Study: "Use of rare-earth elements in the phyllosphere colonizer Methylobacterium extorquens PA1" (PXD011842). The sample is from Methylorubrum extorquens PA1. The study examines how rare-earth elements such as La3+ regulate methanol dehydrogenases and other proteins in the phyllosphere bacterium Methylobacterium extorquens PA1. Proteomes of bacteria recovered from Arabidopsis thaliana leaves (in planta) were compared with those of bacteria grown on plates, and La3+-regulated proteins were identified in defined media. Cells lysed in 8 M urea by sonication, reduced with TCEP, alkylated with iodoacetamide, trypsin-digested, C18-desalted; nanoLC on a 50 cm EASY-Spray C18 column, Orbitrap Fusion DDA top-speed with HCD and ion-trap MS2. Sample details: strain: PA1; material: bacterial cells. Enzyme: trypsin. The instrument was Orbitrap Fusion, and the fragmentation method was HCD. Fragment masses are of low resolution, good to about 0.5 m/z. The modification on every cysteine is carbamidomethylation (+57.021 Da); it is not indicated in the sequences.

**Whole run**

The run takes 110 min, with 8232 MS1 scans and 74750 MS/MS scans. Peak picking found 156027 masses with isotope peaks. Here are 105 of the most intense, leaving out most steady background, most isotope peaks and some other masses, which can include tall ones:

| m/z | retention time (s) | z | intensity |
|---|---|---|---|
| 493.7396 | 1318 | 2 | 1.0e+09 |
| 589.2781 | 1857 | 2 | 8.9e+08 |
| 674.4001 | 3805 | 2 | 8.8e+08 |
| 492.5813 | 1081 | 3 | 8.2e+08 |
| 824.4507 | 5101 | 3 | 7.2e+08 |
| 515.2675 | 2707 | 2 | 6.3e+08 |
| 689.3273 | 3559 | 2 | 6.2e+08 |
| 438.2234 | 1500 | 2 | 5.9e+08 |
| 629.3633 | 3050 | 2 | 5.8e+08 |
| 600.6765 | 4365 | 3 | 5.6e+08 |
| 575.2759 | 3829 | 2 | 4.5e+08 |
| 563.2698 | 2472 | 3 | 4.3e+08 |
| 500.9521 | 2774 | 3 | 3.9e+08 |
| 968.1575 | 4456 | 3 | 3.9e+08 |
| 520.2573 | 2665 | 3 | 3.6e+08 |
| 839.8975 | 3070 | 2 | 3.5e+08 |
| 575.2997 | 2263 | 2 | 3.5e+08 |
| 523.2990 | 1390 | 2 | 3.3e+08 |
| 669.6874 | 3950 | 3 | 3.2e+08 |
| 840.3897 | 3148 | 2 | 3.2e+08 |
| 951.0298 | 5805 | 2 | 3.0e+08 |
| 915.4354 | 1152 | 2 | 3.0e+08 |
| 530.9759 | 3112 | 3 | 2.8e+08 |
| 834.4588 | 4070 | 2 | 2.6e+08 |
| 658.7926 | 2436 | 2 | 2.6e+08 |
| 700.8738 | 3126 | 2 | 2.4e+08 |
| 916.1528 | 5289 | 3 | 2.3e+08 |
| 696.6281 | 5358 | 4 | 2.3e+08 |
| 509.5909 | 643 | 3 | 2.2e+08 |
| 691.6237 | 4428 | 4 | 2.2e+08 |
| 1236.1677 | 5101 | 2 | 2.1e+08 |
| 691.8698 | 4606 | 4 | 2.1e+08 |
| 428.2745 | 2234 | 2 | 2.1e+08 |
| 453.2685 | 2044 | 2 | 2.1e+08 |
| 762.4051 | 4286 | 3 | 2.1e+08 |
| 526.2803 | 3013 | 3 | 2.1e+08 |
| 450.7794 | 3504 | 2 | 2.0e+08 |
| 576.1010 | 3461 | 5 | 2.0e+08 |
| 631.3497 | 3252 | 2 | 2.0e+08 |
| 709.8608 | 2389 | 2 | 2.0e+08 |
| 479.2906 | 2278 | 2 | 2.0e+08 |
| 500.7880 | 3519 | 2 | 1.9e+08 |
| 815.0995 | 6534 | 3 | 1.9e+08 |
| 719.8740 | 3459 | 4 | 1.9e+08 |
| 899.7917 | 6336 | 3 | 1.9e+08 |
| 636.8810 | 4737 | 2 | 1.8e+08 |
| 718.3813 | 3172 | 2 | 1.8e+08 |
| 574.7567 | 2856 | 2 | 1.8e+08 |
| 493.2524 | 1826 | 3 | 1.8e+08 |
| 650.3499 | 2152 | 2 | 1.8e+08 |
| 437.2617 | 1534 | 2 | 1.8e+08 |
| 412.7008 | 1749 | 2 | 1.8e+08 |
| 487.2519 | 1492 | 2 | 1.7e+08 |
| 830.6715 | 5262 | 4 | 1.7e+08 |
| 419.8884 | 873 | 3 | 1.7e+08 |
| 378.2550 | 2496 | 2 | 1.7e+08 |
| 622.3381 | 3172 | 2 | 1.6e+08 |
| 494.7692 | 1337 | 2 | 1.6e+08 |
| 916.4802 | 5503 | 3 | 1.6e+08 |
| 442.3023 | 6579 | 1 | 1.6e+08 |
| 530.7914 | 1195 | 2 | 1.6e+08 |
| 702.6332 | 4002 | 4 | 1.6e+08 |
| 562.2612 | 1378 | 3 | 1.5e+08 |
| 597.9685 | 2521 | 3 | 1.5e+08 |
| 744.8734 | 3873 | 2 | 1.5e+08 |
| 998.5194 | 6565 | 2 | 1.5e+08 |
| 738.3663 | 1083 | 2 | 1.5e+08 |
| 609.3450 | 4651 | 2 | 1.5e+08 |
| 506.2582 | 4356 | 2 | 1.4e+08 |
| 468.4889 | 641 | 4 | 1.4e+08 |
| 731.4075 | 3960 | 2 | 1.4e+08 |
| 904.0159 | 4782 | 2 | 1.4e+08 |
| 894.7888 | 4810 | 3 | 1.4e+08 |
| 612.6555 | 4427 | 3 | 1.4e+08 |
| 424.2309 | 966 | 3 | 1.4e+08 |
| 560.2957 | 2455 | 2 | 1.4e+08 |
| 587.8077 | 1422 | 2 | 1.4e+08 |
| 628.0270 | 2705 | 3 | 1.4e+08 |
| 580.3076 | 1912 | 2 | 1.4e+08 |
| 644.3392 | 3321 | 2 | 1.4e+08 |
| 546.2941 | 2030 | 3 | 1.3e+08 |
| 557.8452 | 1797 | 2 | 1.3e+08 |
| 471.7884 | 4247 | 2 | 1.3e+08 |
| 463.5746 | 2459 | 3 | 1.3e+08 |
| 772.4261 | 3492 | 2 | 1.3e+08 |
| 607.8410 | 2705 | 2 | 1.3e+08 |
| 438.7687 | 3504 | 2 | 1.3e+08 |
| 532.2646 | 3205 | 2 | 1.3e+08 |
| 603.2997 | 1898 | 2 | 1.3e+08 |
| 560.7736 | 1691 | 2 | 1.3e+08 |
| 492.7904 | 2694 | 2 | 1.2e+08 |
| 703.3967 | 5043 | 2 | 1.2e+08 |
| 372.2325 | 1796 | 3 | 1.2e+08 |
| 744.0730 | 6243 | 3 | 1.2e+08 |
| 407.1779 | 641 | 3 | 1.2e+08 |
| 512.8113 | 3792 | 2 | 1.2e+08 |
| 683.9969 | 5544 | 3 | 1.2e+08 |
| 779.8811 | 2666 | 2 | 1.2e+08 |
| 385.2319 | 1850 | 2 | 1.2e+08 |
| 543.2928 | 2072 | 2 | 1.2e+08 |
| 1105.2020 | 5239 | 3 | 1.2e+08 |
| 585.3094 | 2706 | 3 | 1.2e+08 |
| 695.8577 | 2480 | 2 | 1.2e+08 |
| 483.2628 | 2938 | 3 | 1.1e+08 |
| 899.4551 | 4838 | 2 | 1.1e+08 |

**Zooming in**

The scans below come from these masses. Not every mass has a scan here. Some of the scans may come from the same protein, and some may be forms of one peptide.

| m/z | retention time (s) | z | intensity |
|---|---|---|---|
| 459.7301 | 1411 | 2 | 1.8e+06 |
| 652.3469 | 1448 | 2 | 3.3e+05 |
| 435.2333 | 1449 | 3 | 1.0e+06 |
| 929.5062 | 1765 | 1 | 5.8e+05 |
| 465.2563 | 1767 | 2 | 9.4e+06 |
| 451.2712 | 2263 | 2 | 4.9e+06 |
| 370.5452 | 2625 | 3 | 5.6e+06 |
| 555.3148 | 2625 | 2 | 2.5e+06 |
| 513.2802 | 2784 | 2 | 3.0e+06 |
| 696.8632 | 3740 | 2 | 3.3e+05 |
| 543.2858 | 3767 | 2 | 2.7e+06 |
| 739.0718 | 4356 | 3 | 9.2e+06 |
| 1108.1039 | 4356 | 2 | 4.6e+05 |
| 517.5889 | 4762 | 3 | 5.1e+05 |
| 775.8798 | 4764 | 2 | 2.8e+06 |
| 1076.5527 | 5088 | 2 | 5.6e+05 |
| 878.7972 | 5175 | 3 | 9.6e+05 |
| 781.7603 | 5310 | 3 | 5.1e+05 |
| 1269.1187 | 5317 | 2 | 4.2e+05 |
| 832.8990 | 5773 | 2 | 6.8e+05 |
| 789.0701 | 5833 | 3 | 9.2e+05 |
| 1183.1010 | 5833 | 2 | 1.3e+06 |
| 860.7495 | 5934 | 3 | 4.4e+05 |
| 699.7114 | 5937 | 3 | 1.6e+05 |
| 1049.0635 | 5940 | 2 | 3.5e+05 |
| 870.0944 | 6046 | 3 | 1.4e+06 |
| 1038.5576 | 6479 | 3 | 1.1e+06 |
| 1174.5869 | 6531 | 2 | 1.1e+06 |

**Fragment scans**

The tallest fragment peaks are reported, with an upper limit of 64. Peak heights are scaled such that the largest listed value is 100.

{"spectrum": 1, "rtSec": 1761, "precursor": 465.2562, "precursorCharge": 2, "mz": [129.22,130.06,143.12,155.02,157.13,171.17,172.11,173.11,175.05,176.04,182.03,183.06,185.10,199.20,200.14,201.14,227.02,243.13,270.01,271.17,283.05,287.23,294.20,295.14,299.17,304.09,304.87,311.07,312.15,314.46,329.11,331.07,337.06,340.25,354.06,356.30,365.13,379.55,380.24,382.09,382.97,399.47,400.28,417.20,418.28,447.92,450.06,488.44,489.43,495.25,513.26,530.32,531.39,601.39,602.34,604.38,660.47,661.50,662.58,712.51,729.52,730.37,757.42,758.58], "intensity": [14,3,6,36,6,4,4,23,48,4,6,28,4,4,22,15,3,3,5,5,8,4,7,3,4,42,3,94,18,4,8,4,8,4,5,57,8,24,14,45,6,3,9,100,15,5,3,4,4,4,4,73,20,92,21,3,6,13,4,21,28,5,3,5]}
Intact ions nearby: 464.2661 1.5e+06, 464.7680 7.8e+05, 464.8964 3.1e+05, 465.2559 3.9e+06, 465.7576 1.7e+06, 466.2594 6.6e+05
Peak assignments: 175.05: y1 +R, 304.09: y2 +E, 417.20: y3 +L, 530.32: y4 +L, 601.39: y5 +A, 729.52: y6 +Q, 365.13: y6++, 329.11: b3 +EAQ, 400.28: b4 +A, 157.13: y1-H2O, 287.23: y2-NH3, 183.06: b2-H2O, 311.07: b3-H2O, 382.09: b4-H2O, 495.25: b5-H2O, 173.11: a2, 382.97: b4-H2O isotope, 418.28: y3 isotope, 531.39: y4 isotope, 602.34: y5 isotope, 730.37: y6 isotope
Proposed sequence: EAQALLER (very strong, 99%)

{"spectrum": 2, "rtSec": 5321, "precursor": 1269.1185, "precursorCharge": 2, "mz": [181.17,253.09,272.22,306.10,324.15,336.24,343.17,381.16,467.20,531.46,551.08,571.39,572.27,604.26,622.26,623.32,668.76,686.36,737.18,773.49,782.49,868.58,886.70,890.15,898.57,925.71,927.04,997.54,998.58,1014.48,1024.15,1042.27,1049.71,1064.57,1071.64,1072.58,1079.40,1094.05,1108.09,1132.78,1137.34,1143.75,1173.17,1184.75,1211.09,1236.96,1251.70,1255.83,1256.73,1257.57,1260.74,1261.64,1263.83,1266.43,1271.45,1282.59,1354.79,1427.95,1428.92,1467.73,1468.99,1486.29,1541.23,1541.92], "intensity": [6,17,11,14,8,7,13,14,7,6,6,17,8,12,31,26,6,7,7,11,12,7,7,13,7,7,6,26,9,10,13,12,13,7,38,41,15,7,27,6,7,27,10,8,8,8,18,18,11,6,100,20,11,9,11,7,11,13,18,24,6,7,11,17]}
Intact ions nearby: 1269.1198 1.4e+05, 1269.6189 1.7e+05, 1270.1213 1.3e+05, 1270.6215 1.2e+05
Peak assignments: 272.22: y2 +PR, 343.17: y3 +A, 571.39: y5 +EV, 686.36: y6 +D, 773.49: y7 +S, 886.70: y8 +I, 1014.48: y9 +Q, 1071.64: y10 +G, 1184.75: y11 +I, 1255.83: y12 +A, 1427.95: y14 +TA, 1079.40: y21++, 253.09: b2 +HD, 324.15: b3 +A, 381.16: b4 +G, 622.26: b7 +PGS, 997.54: b10 +PYD, 1282.59: b13 +LTA, 868.58: y8-H2O, 306.10: b3-H2O, 604.26: b7-H2O, 572.27: y5 isotope, 998.58: b10 isotope, 1256.73: y12 isotope
Proposed sequence: HDAGPGSPYDLTAAIGQISDEVAPR (very strong, 99%)

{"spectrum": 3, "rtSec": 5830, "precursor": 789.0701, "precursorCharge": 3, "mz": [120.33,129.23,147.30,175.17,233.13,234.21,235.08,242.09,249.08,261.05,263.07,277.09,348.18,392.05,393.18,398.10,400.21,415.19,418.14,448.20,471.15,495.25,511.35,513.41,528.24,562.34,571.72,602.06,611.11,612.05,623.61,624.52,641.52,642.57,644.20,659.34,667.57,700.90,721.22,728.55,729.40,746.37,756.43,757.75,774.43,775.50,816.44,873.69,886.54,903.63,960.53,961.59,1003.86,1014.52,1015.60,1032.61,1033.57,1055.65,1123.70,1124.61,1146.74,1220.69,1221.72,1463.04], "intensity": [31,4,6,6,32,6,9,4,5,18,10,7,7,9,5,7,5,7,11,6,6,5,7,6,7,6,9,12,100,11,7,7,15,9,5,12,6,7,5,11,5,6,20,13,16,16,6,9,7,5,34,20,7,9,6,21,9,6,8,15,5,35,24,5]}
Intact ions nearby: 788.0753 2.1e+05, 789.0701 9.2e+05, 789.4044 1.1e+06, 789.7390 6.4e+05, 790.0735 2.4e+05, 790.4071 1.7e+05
Peak assignments: 147.30: y1 +K, 418.14: y4 +EAA, 659.34: y6 +QI, 774.43: y7 +D, 873.69: y8 +V, 960.53: y9 +S, 1123.70: y10 +Y, 562.34: y10++, 1220.69: y11 +P, 611.11: y11++, 667.57: y12++ +I, 415.19: b4, 528.24: b5 +L, 641.52: b6 +L, 756.43: b7 +D, 903.63: b8 +F, 1032.61: b9 +E, 129.23: y1-H2O, 400.21: y4-H2O, 513.41: y5-H2O, 602.06: y11-H2O++, 511.35: b5-NH3, 624.52: b6-NH3, 886.54: b8-NH3, 1014.52: b9-H2O, 728.55: a7, 120.33: Imm-F, 961.59: y9 isotope, 1033.57: b9 isotope, 1221.72: y11 isotope
Proposed sequence: QSAQLLDFEIPYSVDQIEAAK (very strong, 99%)

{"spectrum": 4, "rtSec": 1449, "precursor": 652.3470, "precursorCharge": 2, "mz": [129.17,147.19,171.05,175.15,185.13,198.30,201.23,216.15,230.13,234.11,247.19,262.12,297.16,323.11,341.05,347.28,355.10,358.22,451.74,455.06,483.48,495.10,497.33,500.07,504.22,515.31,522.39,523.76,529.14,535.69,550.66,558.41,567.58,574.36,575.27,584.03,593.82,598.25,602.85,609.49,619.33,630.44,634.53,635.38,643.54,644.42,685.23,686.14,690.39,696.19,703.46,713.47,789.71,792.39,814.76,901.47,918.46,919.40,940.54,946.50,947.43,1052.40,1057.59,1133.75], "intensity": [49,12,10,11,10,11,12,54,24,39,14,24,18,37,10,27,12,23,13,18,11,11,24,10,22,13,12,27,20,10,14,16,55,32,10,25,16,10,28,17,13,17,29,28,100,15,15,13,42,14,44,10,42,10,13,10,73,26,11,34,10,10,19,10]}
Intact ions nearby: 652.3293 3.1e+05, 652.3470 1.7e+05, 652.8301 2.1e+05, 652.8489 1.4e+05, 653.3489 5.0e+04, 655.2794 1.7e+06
Peak assignments: 175.15: y1 +R, 262.12: y2 +S, 504.22: y4 +LE, 619.33: y5 +D, 690.39: y6 +A, 918.46: y8 +EV, 523.76: y9++ +K, 567.58: y10++ +S, 602.85: y11++ +A, 171.05: b2 +VA, 515.31: b5 +SKE, 901.47: y8-NH3, 497.33: b5-H2O, 230.13: a3, 358.22: a4, 643.54: prec-H2O++, 919.40: y8 isotope
Proposed sequence: VASKEVADLESR (very strong, 99%)

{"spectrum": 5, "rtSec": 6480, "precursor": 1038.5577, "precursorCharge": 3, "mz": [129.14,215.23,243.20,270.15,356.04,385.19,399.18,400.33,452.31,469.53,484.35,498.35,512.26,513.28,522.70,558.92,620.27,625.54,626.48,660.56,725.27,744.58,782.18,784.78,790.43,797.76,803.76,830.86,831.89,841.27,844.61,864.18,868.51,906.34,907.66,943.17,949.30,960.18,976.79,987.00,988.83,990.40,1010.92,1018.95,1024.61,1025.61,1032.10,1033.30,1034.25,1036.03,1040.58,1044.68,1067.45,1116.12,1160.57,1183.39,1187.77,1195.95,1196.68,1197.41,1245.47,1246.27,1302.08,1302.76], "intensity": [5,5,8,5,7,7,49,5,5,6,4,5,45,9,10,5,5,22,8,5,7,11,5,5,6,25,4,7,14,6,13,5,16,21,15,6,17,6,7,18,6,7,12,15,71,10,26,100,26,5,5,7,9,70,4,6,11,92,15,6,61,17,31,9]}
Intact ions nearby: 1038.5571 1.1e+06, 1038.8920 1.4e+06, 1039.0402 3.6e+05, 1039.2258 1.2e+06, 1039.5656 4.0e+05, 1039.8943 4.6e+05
Peak assignments: 1044.68: y9, 960.18: y16++, 1010.92: y17++ +T, 1067.45: y18++ +L, 1195.95: y20++ +CP, 797.76: y20+++, 1245.47: y21++ +V, 1302.08: y22++ +L, 868.51: y22+++, 949.30: y24+++ +EL, 987.00: y25+++ +L, 270.15: b2 +(+43.01)-LL, 399.18: b3 +E, 512.26: b4 +L, 625.54: b5 +L, 129.14: a1, 484.35: a4, 522.70: y13+++ or y9++, 831.89: b14++ or y14++, 400.33: b3 isotope, 513.28: b4 isotope, 626.48: b5 isotope
Proposed sequence: (+43.01)-LLELLVCPLTKEPLEYDAAREELISR (weak, 40%); alternatively something unlisted (weak, 60%)

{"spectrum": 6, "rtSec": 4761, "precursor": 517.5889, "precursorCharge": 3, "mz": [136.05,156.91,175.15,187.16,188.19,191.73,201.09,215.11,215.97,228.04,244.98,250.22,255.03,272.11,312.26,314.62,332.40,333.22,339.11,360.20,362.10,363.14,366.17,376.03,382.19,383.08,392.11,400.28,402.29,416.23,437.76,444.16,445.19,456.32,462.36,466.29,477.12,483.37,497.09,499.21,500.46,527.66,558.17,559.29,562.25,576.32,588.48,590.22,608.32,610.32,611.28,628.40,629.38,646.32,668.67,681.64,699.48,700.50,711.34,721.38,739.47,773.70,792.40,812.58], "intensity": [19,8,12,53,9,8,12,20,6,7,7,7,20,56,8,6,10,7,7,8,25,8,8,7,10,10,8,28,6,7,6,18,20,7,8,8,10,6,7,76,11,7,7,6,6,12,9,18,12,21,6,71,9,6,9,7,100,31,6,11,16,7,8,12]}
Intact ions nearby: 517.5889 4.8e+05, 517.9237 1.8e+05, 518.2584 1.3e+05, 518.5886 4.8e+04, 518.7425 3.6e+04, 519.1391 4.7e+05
Peak assignments: 175.15: y1 +R, 272.11: y2 +P, 400.28: y3 +Q, 499.21: y4 +V, 628.40: y5 +E, 699.48: y6 +A, 812.58: y7 +L, 215.11: b2 +TL, 739.47: b6, 462.36: b8++ +LA, 382.19: y3-H2O, 610.32: y5-H2O, 721.38: b6-H2O, 187.16: a2, 576.32: b5 or b10++, 136.05: Imm-Y, 611.28: y5-H2O isotope, 629.38: y5 isotope, 700.50: y6 isotope
Proposed sequence: TLMDDYLAEVQPR (very strong, 99%)

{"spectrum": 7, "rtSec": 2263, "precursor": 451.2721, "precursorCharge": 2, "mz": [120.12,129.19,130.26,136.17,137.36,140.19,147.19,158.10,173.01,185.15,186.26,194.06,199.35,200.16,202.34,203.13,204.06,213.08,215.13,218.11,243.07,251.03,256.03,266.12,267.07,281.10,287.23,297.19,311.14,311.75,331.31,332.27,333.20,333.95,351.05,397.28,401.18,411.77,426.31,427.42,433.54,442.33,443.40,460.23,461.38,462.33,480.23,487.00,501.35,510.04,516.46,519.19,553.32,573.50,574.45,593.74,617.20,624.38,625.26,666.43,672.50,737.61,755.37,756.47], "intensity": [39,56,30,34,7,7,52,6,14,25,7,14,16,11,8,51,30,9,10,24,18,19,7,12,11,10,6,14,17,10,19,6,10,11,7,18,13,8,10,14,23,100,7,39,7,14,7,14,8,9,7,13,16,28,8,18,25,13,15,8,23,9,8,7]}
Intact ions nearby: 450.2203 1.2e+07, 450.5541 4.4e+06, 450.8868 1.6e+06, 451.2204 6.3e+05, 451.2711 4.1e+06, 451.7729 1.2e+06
Peak assignments: 147.19: y1 +K, 218.11: y2 +A, 331.31: y3 +L, 460.23: y4 +E, 573.50: y5 +I, 287.23: y5++, 672.50: y6 +V, 129.19: y1-H2O, 213.08: b2-NH3, 311.14: b3-H2O, 553.32: b5-H2O, 666.43: b6-H2O, 461.38: y4 isotope, 574.45: y5 isotope
Proposed sequence: QTVIELAK (very strong, 99%)

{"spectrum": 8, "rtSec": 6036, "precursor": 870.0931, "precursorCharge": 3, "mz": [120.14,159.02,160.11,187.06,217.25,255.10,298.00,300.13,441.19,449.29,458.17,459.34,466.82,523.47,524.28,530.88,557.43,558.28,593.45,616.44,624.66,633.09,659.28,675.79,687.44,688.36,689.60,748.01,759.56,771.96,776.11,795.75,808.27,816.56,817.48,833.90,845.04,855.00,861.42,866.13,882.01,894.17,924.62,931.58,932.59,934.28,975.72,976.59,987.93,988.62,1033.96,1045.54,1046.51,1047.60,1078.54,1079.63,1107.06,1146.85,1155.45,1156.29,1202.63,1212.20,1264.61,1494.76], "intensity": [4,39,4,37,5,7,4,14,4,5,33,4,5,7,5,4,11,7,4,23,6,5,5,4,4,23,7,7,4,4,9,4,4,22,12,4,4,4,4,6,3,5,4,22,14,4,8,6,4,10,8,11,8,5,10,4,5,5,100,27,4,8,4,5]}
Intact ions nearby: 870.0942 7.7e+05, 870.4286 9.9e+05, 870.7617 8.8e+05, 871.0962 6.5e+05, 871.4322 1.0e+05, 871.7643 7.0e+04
Peak assignments: 458.17: y3 +PWR, 557.43: y4 +V, 688.36: y5 +M, 816.56: y7 +GA, 931.58: y8 +D, 1078.54: y9 +F, 1264.61: y10 +W, 975.72: y16++, 1155.45: y19++ +PFD, 187.06: b2 +SV, 300.13: b3 +I, 659.28: b6 +PFD, 616.44: b11++, 441.19: y3-NH3, 1202.63: y20-H2O++, 1045.54: a9, 120.14: Imm-F, 159.02: Imm-W, 459.34: y3 isotope, 817.48: y7 isotope, 932.59: y8 isotope, 1079.63: y9 isotope
Proposed sequence: SVIPFDEREGTIWFDGAMVPWR (very strong, 99%)

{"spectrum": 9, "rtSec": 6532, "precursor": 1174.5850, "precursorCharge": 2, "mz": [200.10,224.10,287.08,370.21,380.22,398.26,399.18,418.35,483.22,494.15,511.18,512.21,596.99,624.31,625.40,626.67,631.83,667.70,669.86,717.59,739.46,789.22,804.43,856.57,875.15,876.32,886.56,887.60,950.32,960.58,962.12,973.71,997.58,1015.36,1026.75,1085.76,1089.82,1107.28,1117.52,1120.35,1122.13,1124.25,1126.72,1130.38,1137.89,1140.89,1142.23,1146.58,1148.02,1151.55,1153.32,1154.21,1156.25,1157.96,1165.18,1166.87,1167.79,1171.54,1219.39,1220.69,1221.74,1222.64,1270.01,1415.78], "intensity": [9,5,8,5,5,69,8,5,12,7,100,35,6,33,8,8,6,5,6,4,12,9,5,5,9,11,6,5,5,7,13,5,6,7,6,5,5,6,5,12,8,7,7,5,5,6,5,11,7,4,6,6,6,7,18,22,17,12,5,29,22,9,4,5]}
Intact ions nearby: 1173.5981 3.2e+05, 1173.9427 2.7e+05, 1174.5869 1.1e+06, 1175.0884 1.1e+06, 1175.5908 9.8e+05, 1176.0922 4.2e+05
Compared with scan 3, this peptide measures about 17.03 Da lighter. Shared peaks include scan 3's y4, y9 and y11. Moved by the same mass: that scan's b4 to 398.26, b5 to 511.18, b6 to 624.31, b7 to 739.46, b8 to 886.56.
Peak assignments: 418.35: y4, 960.58: y9, 1220.69: y11 +PY, 398.26: b4, 511.18: b5 +L, 624.31: b6 +L, 739.46: b7 +D, 886.56: b8 +F, 856.57: y8-NH3, 380.22: b4-H2O, 494.15: b5-NH3, 997.58: b9-H2O, 370.21: a4, 483.22: a5, 399.18: b4 isotope, 512.21: b5 isotope, 625.40: b6 isotope, 1221.74: y11 isotope
Proposed sequence: (-17.03)-QSAQLLDFEIPYSVDQIEAAK (strong, 90%)

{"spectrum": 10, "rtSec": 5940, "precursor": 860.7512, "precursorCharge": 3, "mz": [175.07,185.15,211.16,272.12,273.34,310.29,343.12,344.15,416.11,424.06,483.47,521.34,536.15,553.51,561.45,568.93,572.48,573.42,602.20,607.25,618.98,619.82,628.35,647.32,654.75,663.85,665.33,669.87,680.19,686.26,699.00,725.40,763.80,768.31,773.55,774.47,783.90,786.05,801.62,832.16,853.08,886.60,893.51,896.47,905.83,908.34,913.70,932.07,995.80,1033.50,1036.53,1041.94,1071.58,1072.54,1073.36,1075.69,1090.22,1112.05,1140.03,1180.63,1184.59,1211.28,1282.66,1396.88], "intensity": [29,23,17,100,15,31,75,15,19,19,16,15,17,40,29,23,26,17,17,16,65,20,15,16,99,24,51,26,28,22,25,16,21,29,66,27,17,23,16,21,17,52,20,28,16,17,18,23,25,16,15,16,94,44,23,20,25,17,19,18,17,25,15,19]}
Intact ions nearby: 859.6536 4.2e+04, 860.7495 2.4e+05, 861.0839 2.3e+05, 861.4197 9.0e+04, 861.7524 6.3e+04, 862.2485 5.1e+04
Against scan 2, this peptide measures about 43.01 Da heavier. Shared peaks include that scan's y2, y3, y6, y7, y8, y10 and y11. Shifted by that mass: that scan's b4 to 424.06, b7 to 665.33.
Peak assignments: 175.07: y1 +R, 272.12: y2 +P, 343.12: y3 +A, 686.26: y6 +DEV, 773.55: y7 +S, 886.60: y8 +I, 1071.58: y10 +GQ, 1184.59: y11 +I, 424.06: b4, 521.34: b5 +P, 665.33: b7 +GS, 699.00: b14++, 783.90: b16++ +IG, 647.32: b7-H2O, 618.98: b12-H2O++, 774.47: y7 isotope, 1072.54: y10 isotope
Proposed sequence: (+43.01)-HDAGPGSPYDLTAAIGQISDEVAPR (moderate, 80%); alternatively something unlisted (very weak, 20%)

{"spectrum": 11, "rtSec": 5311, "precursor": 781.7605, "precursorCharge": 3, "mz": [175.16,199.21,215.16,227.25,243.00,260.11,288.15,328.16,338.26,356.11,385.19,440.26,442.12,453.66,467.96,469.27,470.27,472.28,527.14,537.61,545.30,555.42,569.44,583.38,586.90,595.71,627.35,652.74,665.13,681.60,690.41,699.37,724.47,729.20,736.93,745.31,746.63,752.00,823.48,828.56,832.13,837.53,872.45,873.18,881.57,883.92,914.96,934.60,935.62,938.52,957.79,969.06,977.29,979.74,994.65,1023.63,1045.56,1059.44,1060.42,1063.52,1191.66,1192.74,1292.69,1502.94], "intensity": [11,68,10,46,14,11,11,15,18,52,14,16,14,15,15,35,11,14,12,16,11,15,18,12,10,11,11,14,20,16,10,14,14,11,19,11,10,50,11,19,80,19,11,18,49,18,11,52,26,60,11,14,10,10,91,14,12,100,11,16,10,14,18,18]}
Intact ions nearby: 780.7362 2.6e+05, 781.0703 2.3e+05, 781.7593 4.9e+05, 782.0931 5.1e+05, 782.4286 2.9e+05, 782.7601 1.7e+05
Peak assignments: 175.16: y1 +R, 724.47: y6, 837.53: y7 +L, 934.60: y8 +P, 467.96: y8++, 1063.52: y9 +E, 1191.66: y10 +K, 1292.69: y11 +T, 1502.94: y13 +PL, 752.00: y13++, 832.13: y14++ +C, 881.57: y15++ +V, 994.65: y17++ +LL, 1059.44: y18++ +E, 227.25: b2 +LL, 356.11: b3 +E, 469.27: b4 +L, 681.60: b6 +LV, 1045.56: y9-H2O, 338.26: b3-H2O, 199.21: a2, 328.16: a3, 470.27: b4 isotope, 935.62: y8 isotope
Proposed sequence: LLELLVCPLTKEPLEYDAAR (very strong, 99%)

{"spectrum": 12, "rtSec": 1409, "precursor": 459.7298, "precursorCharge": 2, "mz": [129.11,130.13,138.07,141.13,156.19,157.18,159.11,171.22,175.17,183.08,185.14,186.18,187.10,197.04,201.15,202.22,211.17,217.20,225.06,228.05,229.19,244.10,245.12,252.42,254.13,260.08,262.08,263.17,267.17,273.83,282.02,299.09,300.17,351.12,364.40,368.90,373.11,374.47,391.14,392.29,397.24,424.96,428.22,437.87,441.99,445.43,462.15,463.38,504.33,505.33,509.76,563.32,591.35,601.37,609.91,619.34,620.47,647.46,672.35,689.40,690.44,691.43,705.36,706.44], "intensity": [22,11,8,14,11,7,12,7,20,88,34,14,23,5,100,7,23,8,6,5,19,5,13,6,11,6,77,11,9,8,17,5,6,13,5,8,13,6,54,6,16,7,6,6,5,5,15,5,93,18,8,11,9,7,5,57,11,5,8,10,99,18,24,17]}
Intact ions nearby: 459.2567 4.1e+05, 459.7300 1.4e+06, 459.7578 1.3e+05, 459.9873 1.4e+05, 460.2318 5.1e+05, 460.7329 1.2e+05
Against scan 4, this peptide measures about 385.23 Da lighter. Shared peaks include that scan's y1, y2, y4, y5 and y6.
Peak assignments: 175.17: y1 +R, 262.08: y2 +S, 391.14: y3 +E, 504.33: y4 +L, 619.34: y5 +D, 690.44: y6 +A, 229.19: b2 +EV, 300.17: b3 +A, 245.12: y2-NH3, 601.37: y5-H2O, 672.35: y6-H2O, 211.17: b2-H2O, 397.24: b4-H2O, 201.15: a2, 392.29: y3 isotope, 505.33: y4 isotope, 620.47: y5 isotope, 691.43: y6 isotope
Proposed sequence: EVADLESR (very strong, 99%)

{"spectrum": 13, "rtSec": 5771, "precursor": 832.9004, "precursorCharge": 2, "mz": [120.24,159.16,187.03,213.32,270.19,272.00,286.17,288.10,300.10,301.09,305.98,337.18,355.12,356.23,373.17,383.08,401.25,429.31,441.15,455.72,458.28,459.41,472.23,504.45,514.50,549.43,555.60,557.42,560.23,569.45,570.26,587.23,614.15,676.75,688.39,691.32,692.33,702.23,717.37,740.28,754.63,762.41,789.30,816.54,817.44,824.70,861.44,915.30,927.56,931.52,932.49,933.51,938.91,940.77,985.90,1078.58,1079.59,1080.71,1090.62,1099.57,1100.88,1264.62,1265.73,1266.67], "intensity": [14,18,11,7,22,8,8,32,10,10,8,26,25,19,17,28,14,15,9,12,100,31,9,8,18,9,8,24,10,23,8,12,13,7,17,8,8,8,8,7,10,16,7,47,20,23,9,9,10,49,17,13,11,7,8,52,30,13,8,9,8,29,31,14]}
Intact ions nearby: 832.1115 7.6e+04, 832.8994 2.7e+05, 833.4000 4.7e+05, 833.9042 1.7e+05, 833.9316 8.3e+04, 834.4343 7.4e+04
Relative to scan 8, the neutral mass is about 943.47 Da lighter. Shared peaks include that scan's y3, y4, y5, y7, y8, y9 and y10.
Peak assignments: 458.28: y3 +PWR, 557.42: y4 +V, 688.39: y5 +M, 816.54: y7 +GA, 931.52: y8 +D, 1078.58: y9 +F, 1264.62: y10 +W, 187.03: b2 +EG, 288.10: b3 +T, 401.25: b4 +I, 587.23: b5 +W, 270.19: b3-H2O, 373.17: a4, 120.24: Imm-F, 459.41: y3 isotope, 817.44: y7 isotope, 932.49: y8 isotope, 1079.59: y9 isotope
Proposed sequence: EGTIWFDGAMVPWR (very strong, 99%)

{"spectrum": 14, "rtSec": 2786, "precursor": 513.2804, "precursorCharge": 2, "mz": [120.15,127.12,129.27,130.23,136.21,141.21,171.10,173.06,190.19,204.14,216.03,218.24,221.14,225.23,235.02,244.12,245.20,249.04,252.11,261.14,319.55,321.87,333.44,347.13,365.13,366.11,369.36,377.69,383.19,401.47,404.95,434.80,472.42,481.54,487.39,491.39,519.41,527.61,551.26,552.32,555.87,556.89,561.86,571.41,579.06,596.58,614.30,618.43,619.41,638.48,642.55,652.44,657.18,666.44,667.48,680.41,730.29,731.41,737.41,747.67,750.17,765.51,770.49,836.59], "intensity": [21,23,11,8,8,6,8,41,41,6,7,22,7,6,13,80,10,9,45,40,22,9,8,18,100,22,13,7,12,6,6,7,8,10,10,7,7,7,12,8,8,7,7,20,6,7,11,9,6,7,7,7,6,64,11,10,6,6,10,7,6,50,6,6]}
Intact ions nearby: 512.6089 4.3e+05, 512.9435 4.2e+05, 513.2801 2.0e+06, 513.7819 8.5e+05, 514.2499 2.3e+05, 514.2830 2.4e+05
Peak assignments: 218.24: y2 +AK, 666.44: y6, 765.51: y7 +V, 383.19: y7++, 261.14: b2 +M(+15.99)I, 491.39: b4 +VM, 129.27: y1-H2O, 667.48: y6 isotope
Proposed sequence: M(+15.99)IVMAFVAK (very weak, 30%); alternatively something unlisted (moderate, 70%)

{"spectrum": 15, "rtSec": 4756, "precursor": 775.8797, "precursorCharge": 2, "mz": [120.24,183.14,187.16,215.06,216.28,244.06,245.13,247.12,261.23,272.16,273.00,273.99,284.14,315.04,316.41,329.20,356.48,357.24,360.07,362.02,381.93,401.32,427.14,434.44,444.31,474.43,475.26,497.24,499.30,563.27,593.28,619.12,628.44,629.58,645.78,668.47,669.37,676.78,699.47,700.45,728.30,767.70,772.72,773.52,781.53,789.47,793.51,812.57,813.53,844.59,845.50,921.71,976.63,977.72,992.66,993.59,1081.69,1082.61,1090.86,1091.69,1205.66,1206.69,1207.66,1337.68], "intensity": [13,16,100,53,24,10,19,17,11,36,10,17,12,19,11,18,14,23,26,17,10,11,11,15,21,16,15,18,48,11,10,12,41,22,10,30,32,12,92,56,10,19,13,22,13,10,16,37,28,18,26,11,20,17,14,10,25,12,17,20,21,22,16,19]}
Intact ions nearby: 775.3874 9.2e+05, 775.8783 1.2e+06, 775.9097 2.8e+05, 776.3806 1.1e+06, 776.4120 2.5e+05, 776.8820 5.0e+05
Same neutral mass as scan 6, in a different charge state and at about the same time. Shared peaks include that scan's b2, y2, y4, y5, y6 and y7.
Peak assignments: 272.16: y2 +PR, 499.30: y4 +VQ, 628.44: y5 +E, 699.47: y6 +A, 812.57: y7 +L, 1205.66: y10 +DDY, 215.06: b2 +TL, 187.16: a2, 629.58: y5 isotope
Proposed sequence: TLMDDYLAEVQPR (very strong, 99%)

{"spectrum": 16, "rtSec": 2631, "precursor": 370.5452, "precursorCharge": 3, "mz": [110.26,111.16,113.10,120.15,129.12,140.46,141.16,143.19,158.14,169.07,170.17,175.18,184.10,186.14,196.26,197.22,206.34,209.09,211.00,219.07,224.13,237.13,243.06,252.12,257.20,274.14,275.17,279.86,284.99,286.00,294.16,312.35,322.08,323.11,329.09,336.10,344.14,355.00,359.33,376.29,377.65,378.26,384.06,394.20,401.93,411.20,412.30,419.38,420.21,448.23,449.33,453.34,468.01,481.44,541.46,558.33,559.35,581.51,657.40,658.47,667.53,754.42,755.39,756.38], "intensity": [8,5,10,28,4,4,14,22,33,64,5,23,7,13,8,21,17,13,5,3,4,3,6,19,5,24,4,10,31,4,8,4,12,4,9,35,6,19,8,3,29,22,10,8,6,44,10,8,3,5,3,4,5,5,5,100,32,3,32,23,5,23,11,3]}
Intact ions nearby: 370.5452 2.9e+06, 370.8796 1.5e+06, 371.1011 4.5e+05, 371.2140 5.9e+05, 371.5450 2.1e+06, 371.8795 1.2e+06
Peak assignments: 175.18: y1 +R, 274.14: y2 +V, 411.20: y3 +H, 206.34: y3++, 558.33: y4 +F, 279.86: y4++, 657.40: y5 +V, 329.09: y5++, 754.42: y6 +P, 377.65: y6++, 186.14: b2 +NA, 243.06: b3 +G, 453.34: b5 +IP, 257.20: y2-NH3, 394.20: y3-NH3, 169.07: b2-NH3, 158.14: a2, 120.15: Imm-F, 412.30: y3 isotope, 559.35: y4 isotope, 755.39: y6 isotope
Proposed sequence: NAGIPVFHVR (very strong, 99%)

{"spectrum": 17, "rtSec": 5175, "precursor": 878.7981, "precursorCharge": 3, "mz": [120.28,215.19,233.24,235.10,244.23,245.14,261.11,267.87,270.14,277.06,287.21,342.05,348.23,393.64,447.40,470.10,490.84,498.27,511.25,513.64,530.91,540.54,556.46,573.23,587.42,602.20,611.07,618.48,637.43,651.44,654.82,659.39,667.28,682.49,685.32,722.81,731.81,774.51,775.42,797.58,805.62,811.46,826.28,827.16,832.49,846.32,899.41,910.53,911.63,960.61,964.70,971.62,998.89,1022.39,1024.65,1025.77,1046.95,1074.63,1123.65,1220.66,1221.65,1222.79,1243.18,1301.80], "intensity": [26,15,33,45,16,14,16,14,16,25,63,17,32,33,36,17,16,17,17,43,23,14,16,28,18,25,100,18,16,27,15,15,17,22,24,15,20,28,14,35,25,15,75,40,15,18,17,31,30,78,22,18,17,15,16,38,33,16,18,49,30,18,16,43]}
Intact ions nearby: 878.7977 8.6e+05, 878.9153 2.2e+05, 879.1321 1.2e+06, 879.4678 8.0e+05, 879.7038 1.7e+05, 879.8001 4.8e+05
Compared with scan 3, the neutral mass is about 269.18 Da heavier. The peaks in common include scan 3's y6, y7, y9, y10, y11 and y11++. Shifted by that mass: scan 3's b5 to 797.58 (b7 here), b7 to 1025.77 (b9 here), b9 to 1301.80 (b11 here).
Peak assignments: 659.39: y6, 774.51: y7 +D, 960.61: y9 +SV, 1123.65: y10 +Y, 1220.66: y11 +P, 611.07: y11++, 805.62: y14++ +FEI, 556.46: b5, 797.58: b7 +QL, 1025.77: b9 +LD, 513.64: b9++, 1301.80: b11 +FE, 651.44: b11++, 910.53: b8 or y16-H2O++, 120.28: Imm-F, 775.42: y7 isotope, 1221.65: y11 isotope
Proposed sequence: LRQSAQLLDFEIPYSVDQIEAAK (very strong, 99%)

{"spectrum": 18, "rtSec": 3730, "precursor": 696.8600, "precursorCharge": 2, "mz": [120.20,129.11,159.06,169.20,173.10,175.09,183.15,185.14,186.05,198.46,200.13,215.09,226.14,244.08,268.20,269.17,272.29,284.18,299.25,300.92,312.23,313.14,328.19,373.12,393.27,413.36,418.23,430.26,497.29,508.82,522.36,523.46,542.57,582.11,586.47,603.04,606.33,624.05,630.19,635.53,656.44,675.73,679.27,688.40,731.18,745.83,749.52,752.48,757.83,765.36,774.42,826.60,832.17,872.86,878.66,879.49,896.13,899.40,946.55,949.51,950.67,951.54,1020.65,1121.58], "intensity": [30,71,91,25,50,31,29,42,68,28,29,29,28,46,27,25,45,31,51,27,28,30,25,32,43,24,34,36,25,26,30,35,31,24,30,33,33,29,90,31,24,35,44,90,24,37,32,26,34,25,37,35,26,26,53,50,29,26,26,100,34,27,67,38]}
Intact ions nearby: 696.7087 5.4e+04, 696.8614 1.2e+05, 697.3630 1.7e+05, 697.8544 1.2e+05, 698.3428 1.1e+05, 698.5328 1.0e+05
Peak assignments: 175.09: y1 +R, 393.27: y3 +FA, 522.36: y4 +E, 635.53: y5 +L, 749.52: y6 +N, 878.66: y7 +E, 949.51: y8 +A, 1020.65: y9 +A, 1121.58: y10 +T, 159.06: b2 +SA, 272.29: b3 +L, 373.12: b4 +T, 497.29: b6-H2O, 244.08: a3, 120.20: Imm-F, 950.67: y8 isotope
Proposed sequence: SALTAAENLEFAR (very strong, 99%)

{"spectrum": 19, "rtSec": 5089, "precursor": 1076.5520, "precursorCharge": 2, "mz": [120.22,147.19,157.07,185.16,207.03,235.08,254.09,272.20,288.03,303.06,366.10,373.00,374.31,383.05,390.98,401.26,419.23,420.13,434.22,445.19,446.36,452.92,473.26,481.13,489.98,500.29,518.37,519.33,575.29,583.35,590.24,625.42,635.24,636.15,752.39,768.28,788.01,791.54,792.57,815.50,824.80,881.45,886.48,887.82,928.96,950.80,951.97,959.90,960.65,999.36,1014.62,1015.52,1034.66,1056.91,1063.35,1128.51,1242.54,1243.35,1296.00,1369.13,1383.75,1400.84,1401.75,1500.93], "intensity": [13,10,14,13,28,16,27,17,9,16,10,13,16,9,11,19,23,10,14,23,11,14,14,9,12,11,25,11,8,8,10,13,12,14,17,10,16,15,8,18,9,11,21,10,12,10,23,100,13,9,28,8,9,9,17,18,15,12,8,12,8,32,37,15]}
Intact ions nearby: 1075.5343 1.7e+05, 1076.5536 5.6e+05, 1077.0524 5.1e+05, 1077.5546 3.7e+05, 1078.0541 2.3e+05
Peak assignments: 147.19: y1 +K, 303.06: y3 +GV, 374.31: y4 +A, 445.19: y5 +A, 815.50: y8 +QLE, 886.48: y9 +A, 1014.62: y10 +Q, 1242.54: y12 +DL, 1400.84: y14 +GT, 959.90: y19++, 235.08: b2 +AY, 419.23: b4 +PS, 752.39: b7 +SFV, 1383.75: y14-NH3, 401.26: b4-H2O, 635.24: b6-H2O, 791.54: b8-H2O, 207.03: a2, 625.42: a6, 120.22: Imm-F, 792.57: b8-H2O isotope, 1015.52: y10 isotope, 1243.35: y12 isotope
Proposed sequence: AYPSSFVGTDLQAQLEAAGVK (very strong, 99%)

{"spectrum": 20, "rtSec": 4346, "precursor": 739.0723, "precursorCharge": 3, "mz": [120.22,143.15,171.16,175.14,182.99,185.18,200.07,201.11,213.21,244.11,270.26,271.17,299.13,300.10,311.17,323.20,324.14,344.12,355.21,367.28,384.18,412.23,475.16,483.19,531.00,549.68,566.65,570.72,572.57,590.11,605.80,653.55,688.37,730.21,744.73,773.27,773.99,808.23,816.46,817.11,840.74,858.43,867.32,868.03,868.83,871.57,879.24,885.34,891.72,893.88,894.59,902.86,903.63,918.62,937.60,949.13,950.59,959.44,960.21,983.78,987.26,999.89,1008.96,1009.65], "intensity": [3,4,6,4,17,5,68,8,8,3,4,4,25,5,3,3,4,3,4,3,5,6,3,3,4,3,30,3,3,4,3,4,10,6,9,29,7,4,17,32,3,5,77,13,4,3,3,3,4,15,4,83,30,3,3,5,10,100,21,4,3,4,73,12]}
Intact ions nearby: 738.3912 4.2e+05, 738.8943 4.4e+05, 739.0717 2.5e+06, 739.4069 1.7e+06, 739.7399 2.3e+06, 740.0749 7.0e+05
Peak assignments: 175.14: y1 +R, 566.65: y9++, 744.73: y12++ +LQD, 773.27: y13++ +G, 816.46: y14++ +S, 867.32: y15++ +T, 902.86: y16++ +A, 959.44: y17++ +L, 1008.96: y18++ +V, 200.07: b2 +AQ, 299.13: b3 +V, 412.23: b4 +L, 483.19: b5 +A, 344.12: y2-NH3, 182.99: b2-NH3, 893.88: y16-H2O++ or y16-NH3++
Proposed sequence: AQVLATSGLQDAYLRPVAWR (very strong, 99%)

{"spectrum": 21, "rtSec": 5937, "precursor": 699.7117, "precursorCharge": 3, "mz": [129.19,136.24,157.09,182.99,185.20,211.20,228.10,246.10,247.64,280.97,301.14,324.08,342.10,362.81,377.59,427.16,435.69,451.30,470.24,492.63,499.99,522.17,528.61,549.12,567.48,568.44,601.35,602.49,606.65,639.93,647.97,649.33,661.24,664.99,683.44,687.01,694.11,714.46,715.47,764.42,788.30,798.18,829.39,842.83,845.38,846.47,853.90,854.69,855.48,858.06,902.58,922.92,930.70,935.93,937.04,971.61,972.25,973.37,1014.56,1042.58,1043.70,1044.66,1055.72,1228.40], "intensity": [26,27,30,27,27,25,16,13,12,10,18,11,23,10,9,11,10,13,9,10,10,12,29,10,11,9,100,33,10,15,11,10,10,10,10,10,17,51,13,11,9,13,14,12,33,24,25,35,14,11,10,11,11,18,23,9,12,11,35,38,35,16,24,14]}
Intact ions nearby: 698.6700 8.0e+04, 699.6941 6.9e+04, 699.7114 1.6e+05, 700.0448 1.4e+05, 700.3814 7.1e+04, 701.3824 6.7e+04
Peak assignments: 246.10: y2 +AR, 714.46: y6, 845.38: y7 +M, 528.61: y9++ +PI, 853.90: y15++, 647.97: y17+++ +AY, 157.09: b1 +(+43.01)-L, 228.10: b2 +A, 1042.58: b9, 470.24: b4-H2O, 683.44: b12-H2O++, 129.19: a1, 301.14: y5++ or b5++, 601.35: y5 or b5, 715.47: y6 isotope
Proposed sequence: (+43.01)-LAYPIRDGIPIMLPEEAR (strong, 85%); alternatively something unlisted (very weak, 15%)

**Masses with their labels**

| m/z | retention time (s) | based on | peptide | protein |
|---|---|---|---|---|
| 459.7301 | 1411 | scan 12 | EVADLESR | Uncharacterized protein (A0A1S1P7Y0) |
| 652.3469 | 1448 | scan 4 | VASKEVADLESR | Uncharacterized protein (A0A1S1P7Y0) |
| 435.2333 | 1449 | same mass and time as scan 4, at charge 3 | VASKEVADLESR | Uncharacterized protein (A0A1S1P7Y0) |
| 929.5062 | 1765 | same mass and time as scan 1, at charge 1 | EAQALLER | Isochorismatase hydrolase (B7L135) |
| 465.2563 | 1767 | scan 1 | EAQALLER | Isochorismatase hydrolase (B7L135) |
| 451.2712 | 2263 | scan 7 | QTVIELAK | ilvE |
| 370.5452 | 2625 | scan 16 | NAGIPVFHVR | Isochorismatase hydrolase (B7L135) |
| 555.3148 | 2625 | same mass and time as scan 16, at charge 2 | NAGIPVFHVR | Isochorismatase hydrolase (B7L135) |
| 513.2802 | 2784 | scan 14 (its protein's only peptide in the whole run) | M(+15.99)IVMAFVAK (only a guess) | MucR family transcriptional regulator (A0AAX3WQ56), if the peptide is right (rests on one peptide) |
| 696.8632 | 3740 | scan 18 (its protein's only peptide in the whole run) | SALTAAENLEFAR | ccmA (rests on one peptide) |
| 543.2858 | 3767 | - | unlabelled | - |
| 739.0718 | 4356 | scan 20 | AQVLATSGLQDAYLRPVAWR | ilvE |
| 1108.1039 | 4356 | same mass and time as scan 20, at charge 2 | AQVLATSGLQDAYLRPVAWR | ilvE |
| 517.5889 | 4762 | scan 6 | TLMDDYLAEVQPR | ilvE |
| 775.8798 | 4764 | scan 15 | TLMDDYLAEVQPR | ilvE |
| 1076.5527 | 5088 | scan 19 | AYPSSFVGTDLQAQLEAAGVK | Isochorismatase hydrolase (B7L135) |
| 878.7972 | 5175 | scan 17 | LRQSAQLLDFEIPYSVDQIEAAK | ilvE |
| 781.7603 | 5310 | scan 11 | LLELLVCPLTKEPLEYDAAR | UPF0434 protein BK022_18680 (A0A1S1P316) |
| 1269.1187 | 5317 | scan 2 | HDAGPGSPYDLTAAIGQISDEVAPR | Isochorismatase hydrolase (B7L135) |
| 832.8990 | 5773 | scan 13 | EGTIWFDGAMVPWR | ilvE |
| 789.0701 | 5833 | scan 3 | QSAQLLDFEIPYSVDQIEAAK | ilvE |
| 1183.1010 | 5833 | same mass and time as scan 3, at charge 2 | QSAQLLDFEIPYSVDQIEAAK | ilvE |
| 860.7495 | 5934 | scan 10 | (+43.01)-HDAGPGSPYDLTAAIGQISDEVAPR (uncertain) | Isochorismatase hydrolase (B7L135), if the peptide is right |
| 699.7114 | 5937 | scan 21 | (+43.01)-LAYPIRDGIPIMLPEEAR | UPF0434 protein BK022_18680 (A0A1S1P316) |
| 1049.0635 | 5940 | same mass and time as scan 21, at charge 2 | (+43.01)-LAYPIRDGIPIMLPEEAR | UPF0434 protein BK022_18680 (A0A1S1P316) |
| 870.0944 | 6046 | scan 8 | SVIPFDEREGTIWFDGAMVPWR | ilvE |
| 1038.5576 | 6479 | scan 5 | (+43.01)-LLELLVCPLTKEPLEYDAAREELISR (only a guess) | UPF0434 protein BK022_18680 (A0A1S1P316), if the peptide is right |
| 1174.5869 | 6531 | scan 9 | (-17.03)-QSAQLLDFEIPYSVDQIEAAK | ilvE |

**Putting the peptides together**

- Scans 1, 2, 16 and 19: 4 peptides of Isochorismatase hydrolase (Mchl_4163, B7L135, Methylorubrum extorquens). These scans cover residues 50-57, 60-94 and 103-123 of its 199 residues. Scan 10 may belong here too.
- Scans 3, 6, 7, 8, 9, 13, 15, 17 and 20: 7 peptides of Branched-chain-amino-acid aminotransferase (ilvE, A0A1P8QTZ3, Methylorubrum extorquens). These scans cover residues 2-23, 61-103, 222-229 and 279-291 of its 295 residues.
- Scans 4 and 12: 2 peptides of Uncharacterized protein (BK022_10095, A0A1S1P7Y0, Methylorubrum extorquens). These scans cover residues 159-170 of its 210 residues.
- Scans 11 and 21: 2 peptides of UPF0434 protein BK022_18680 (BK022_18680, A0A1S1P316, Methylorubrum extorquens). These scans cover residues 18-37 and 47-64 of its 68 residues. Scan 5 may belong here too.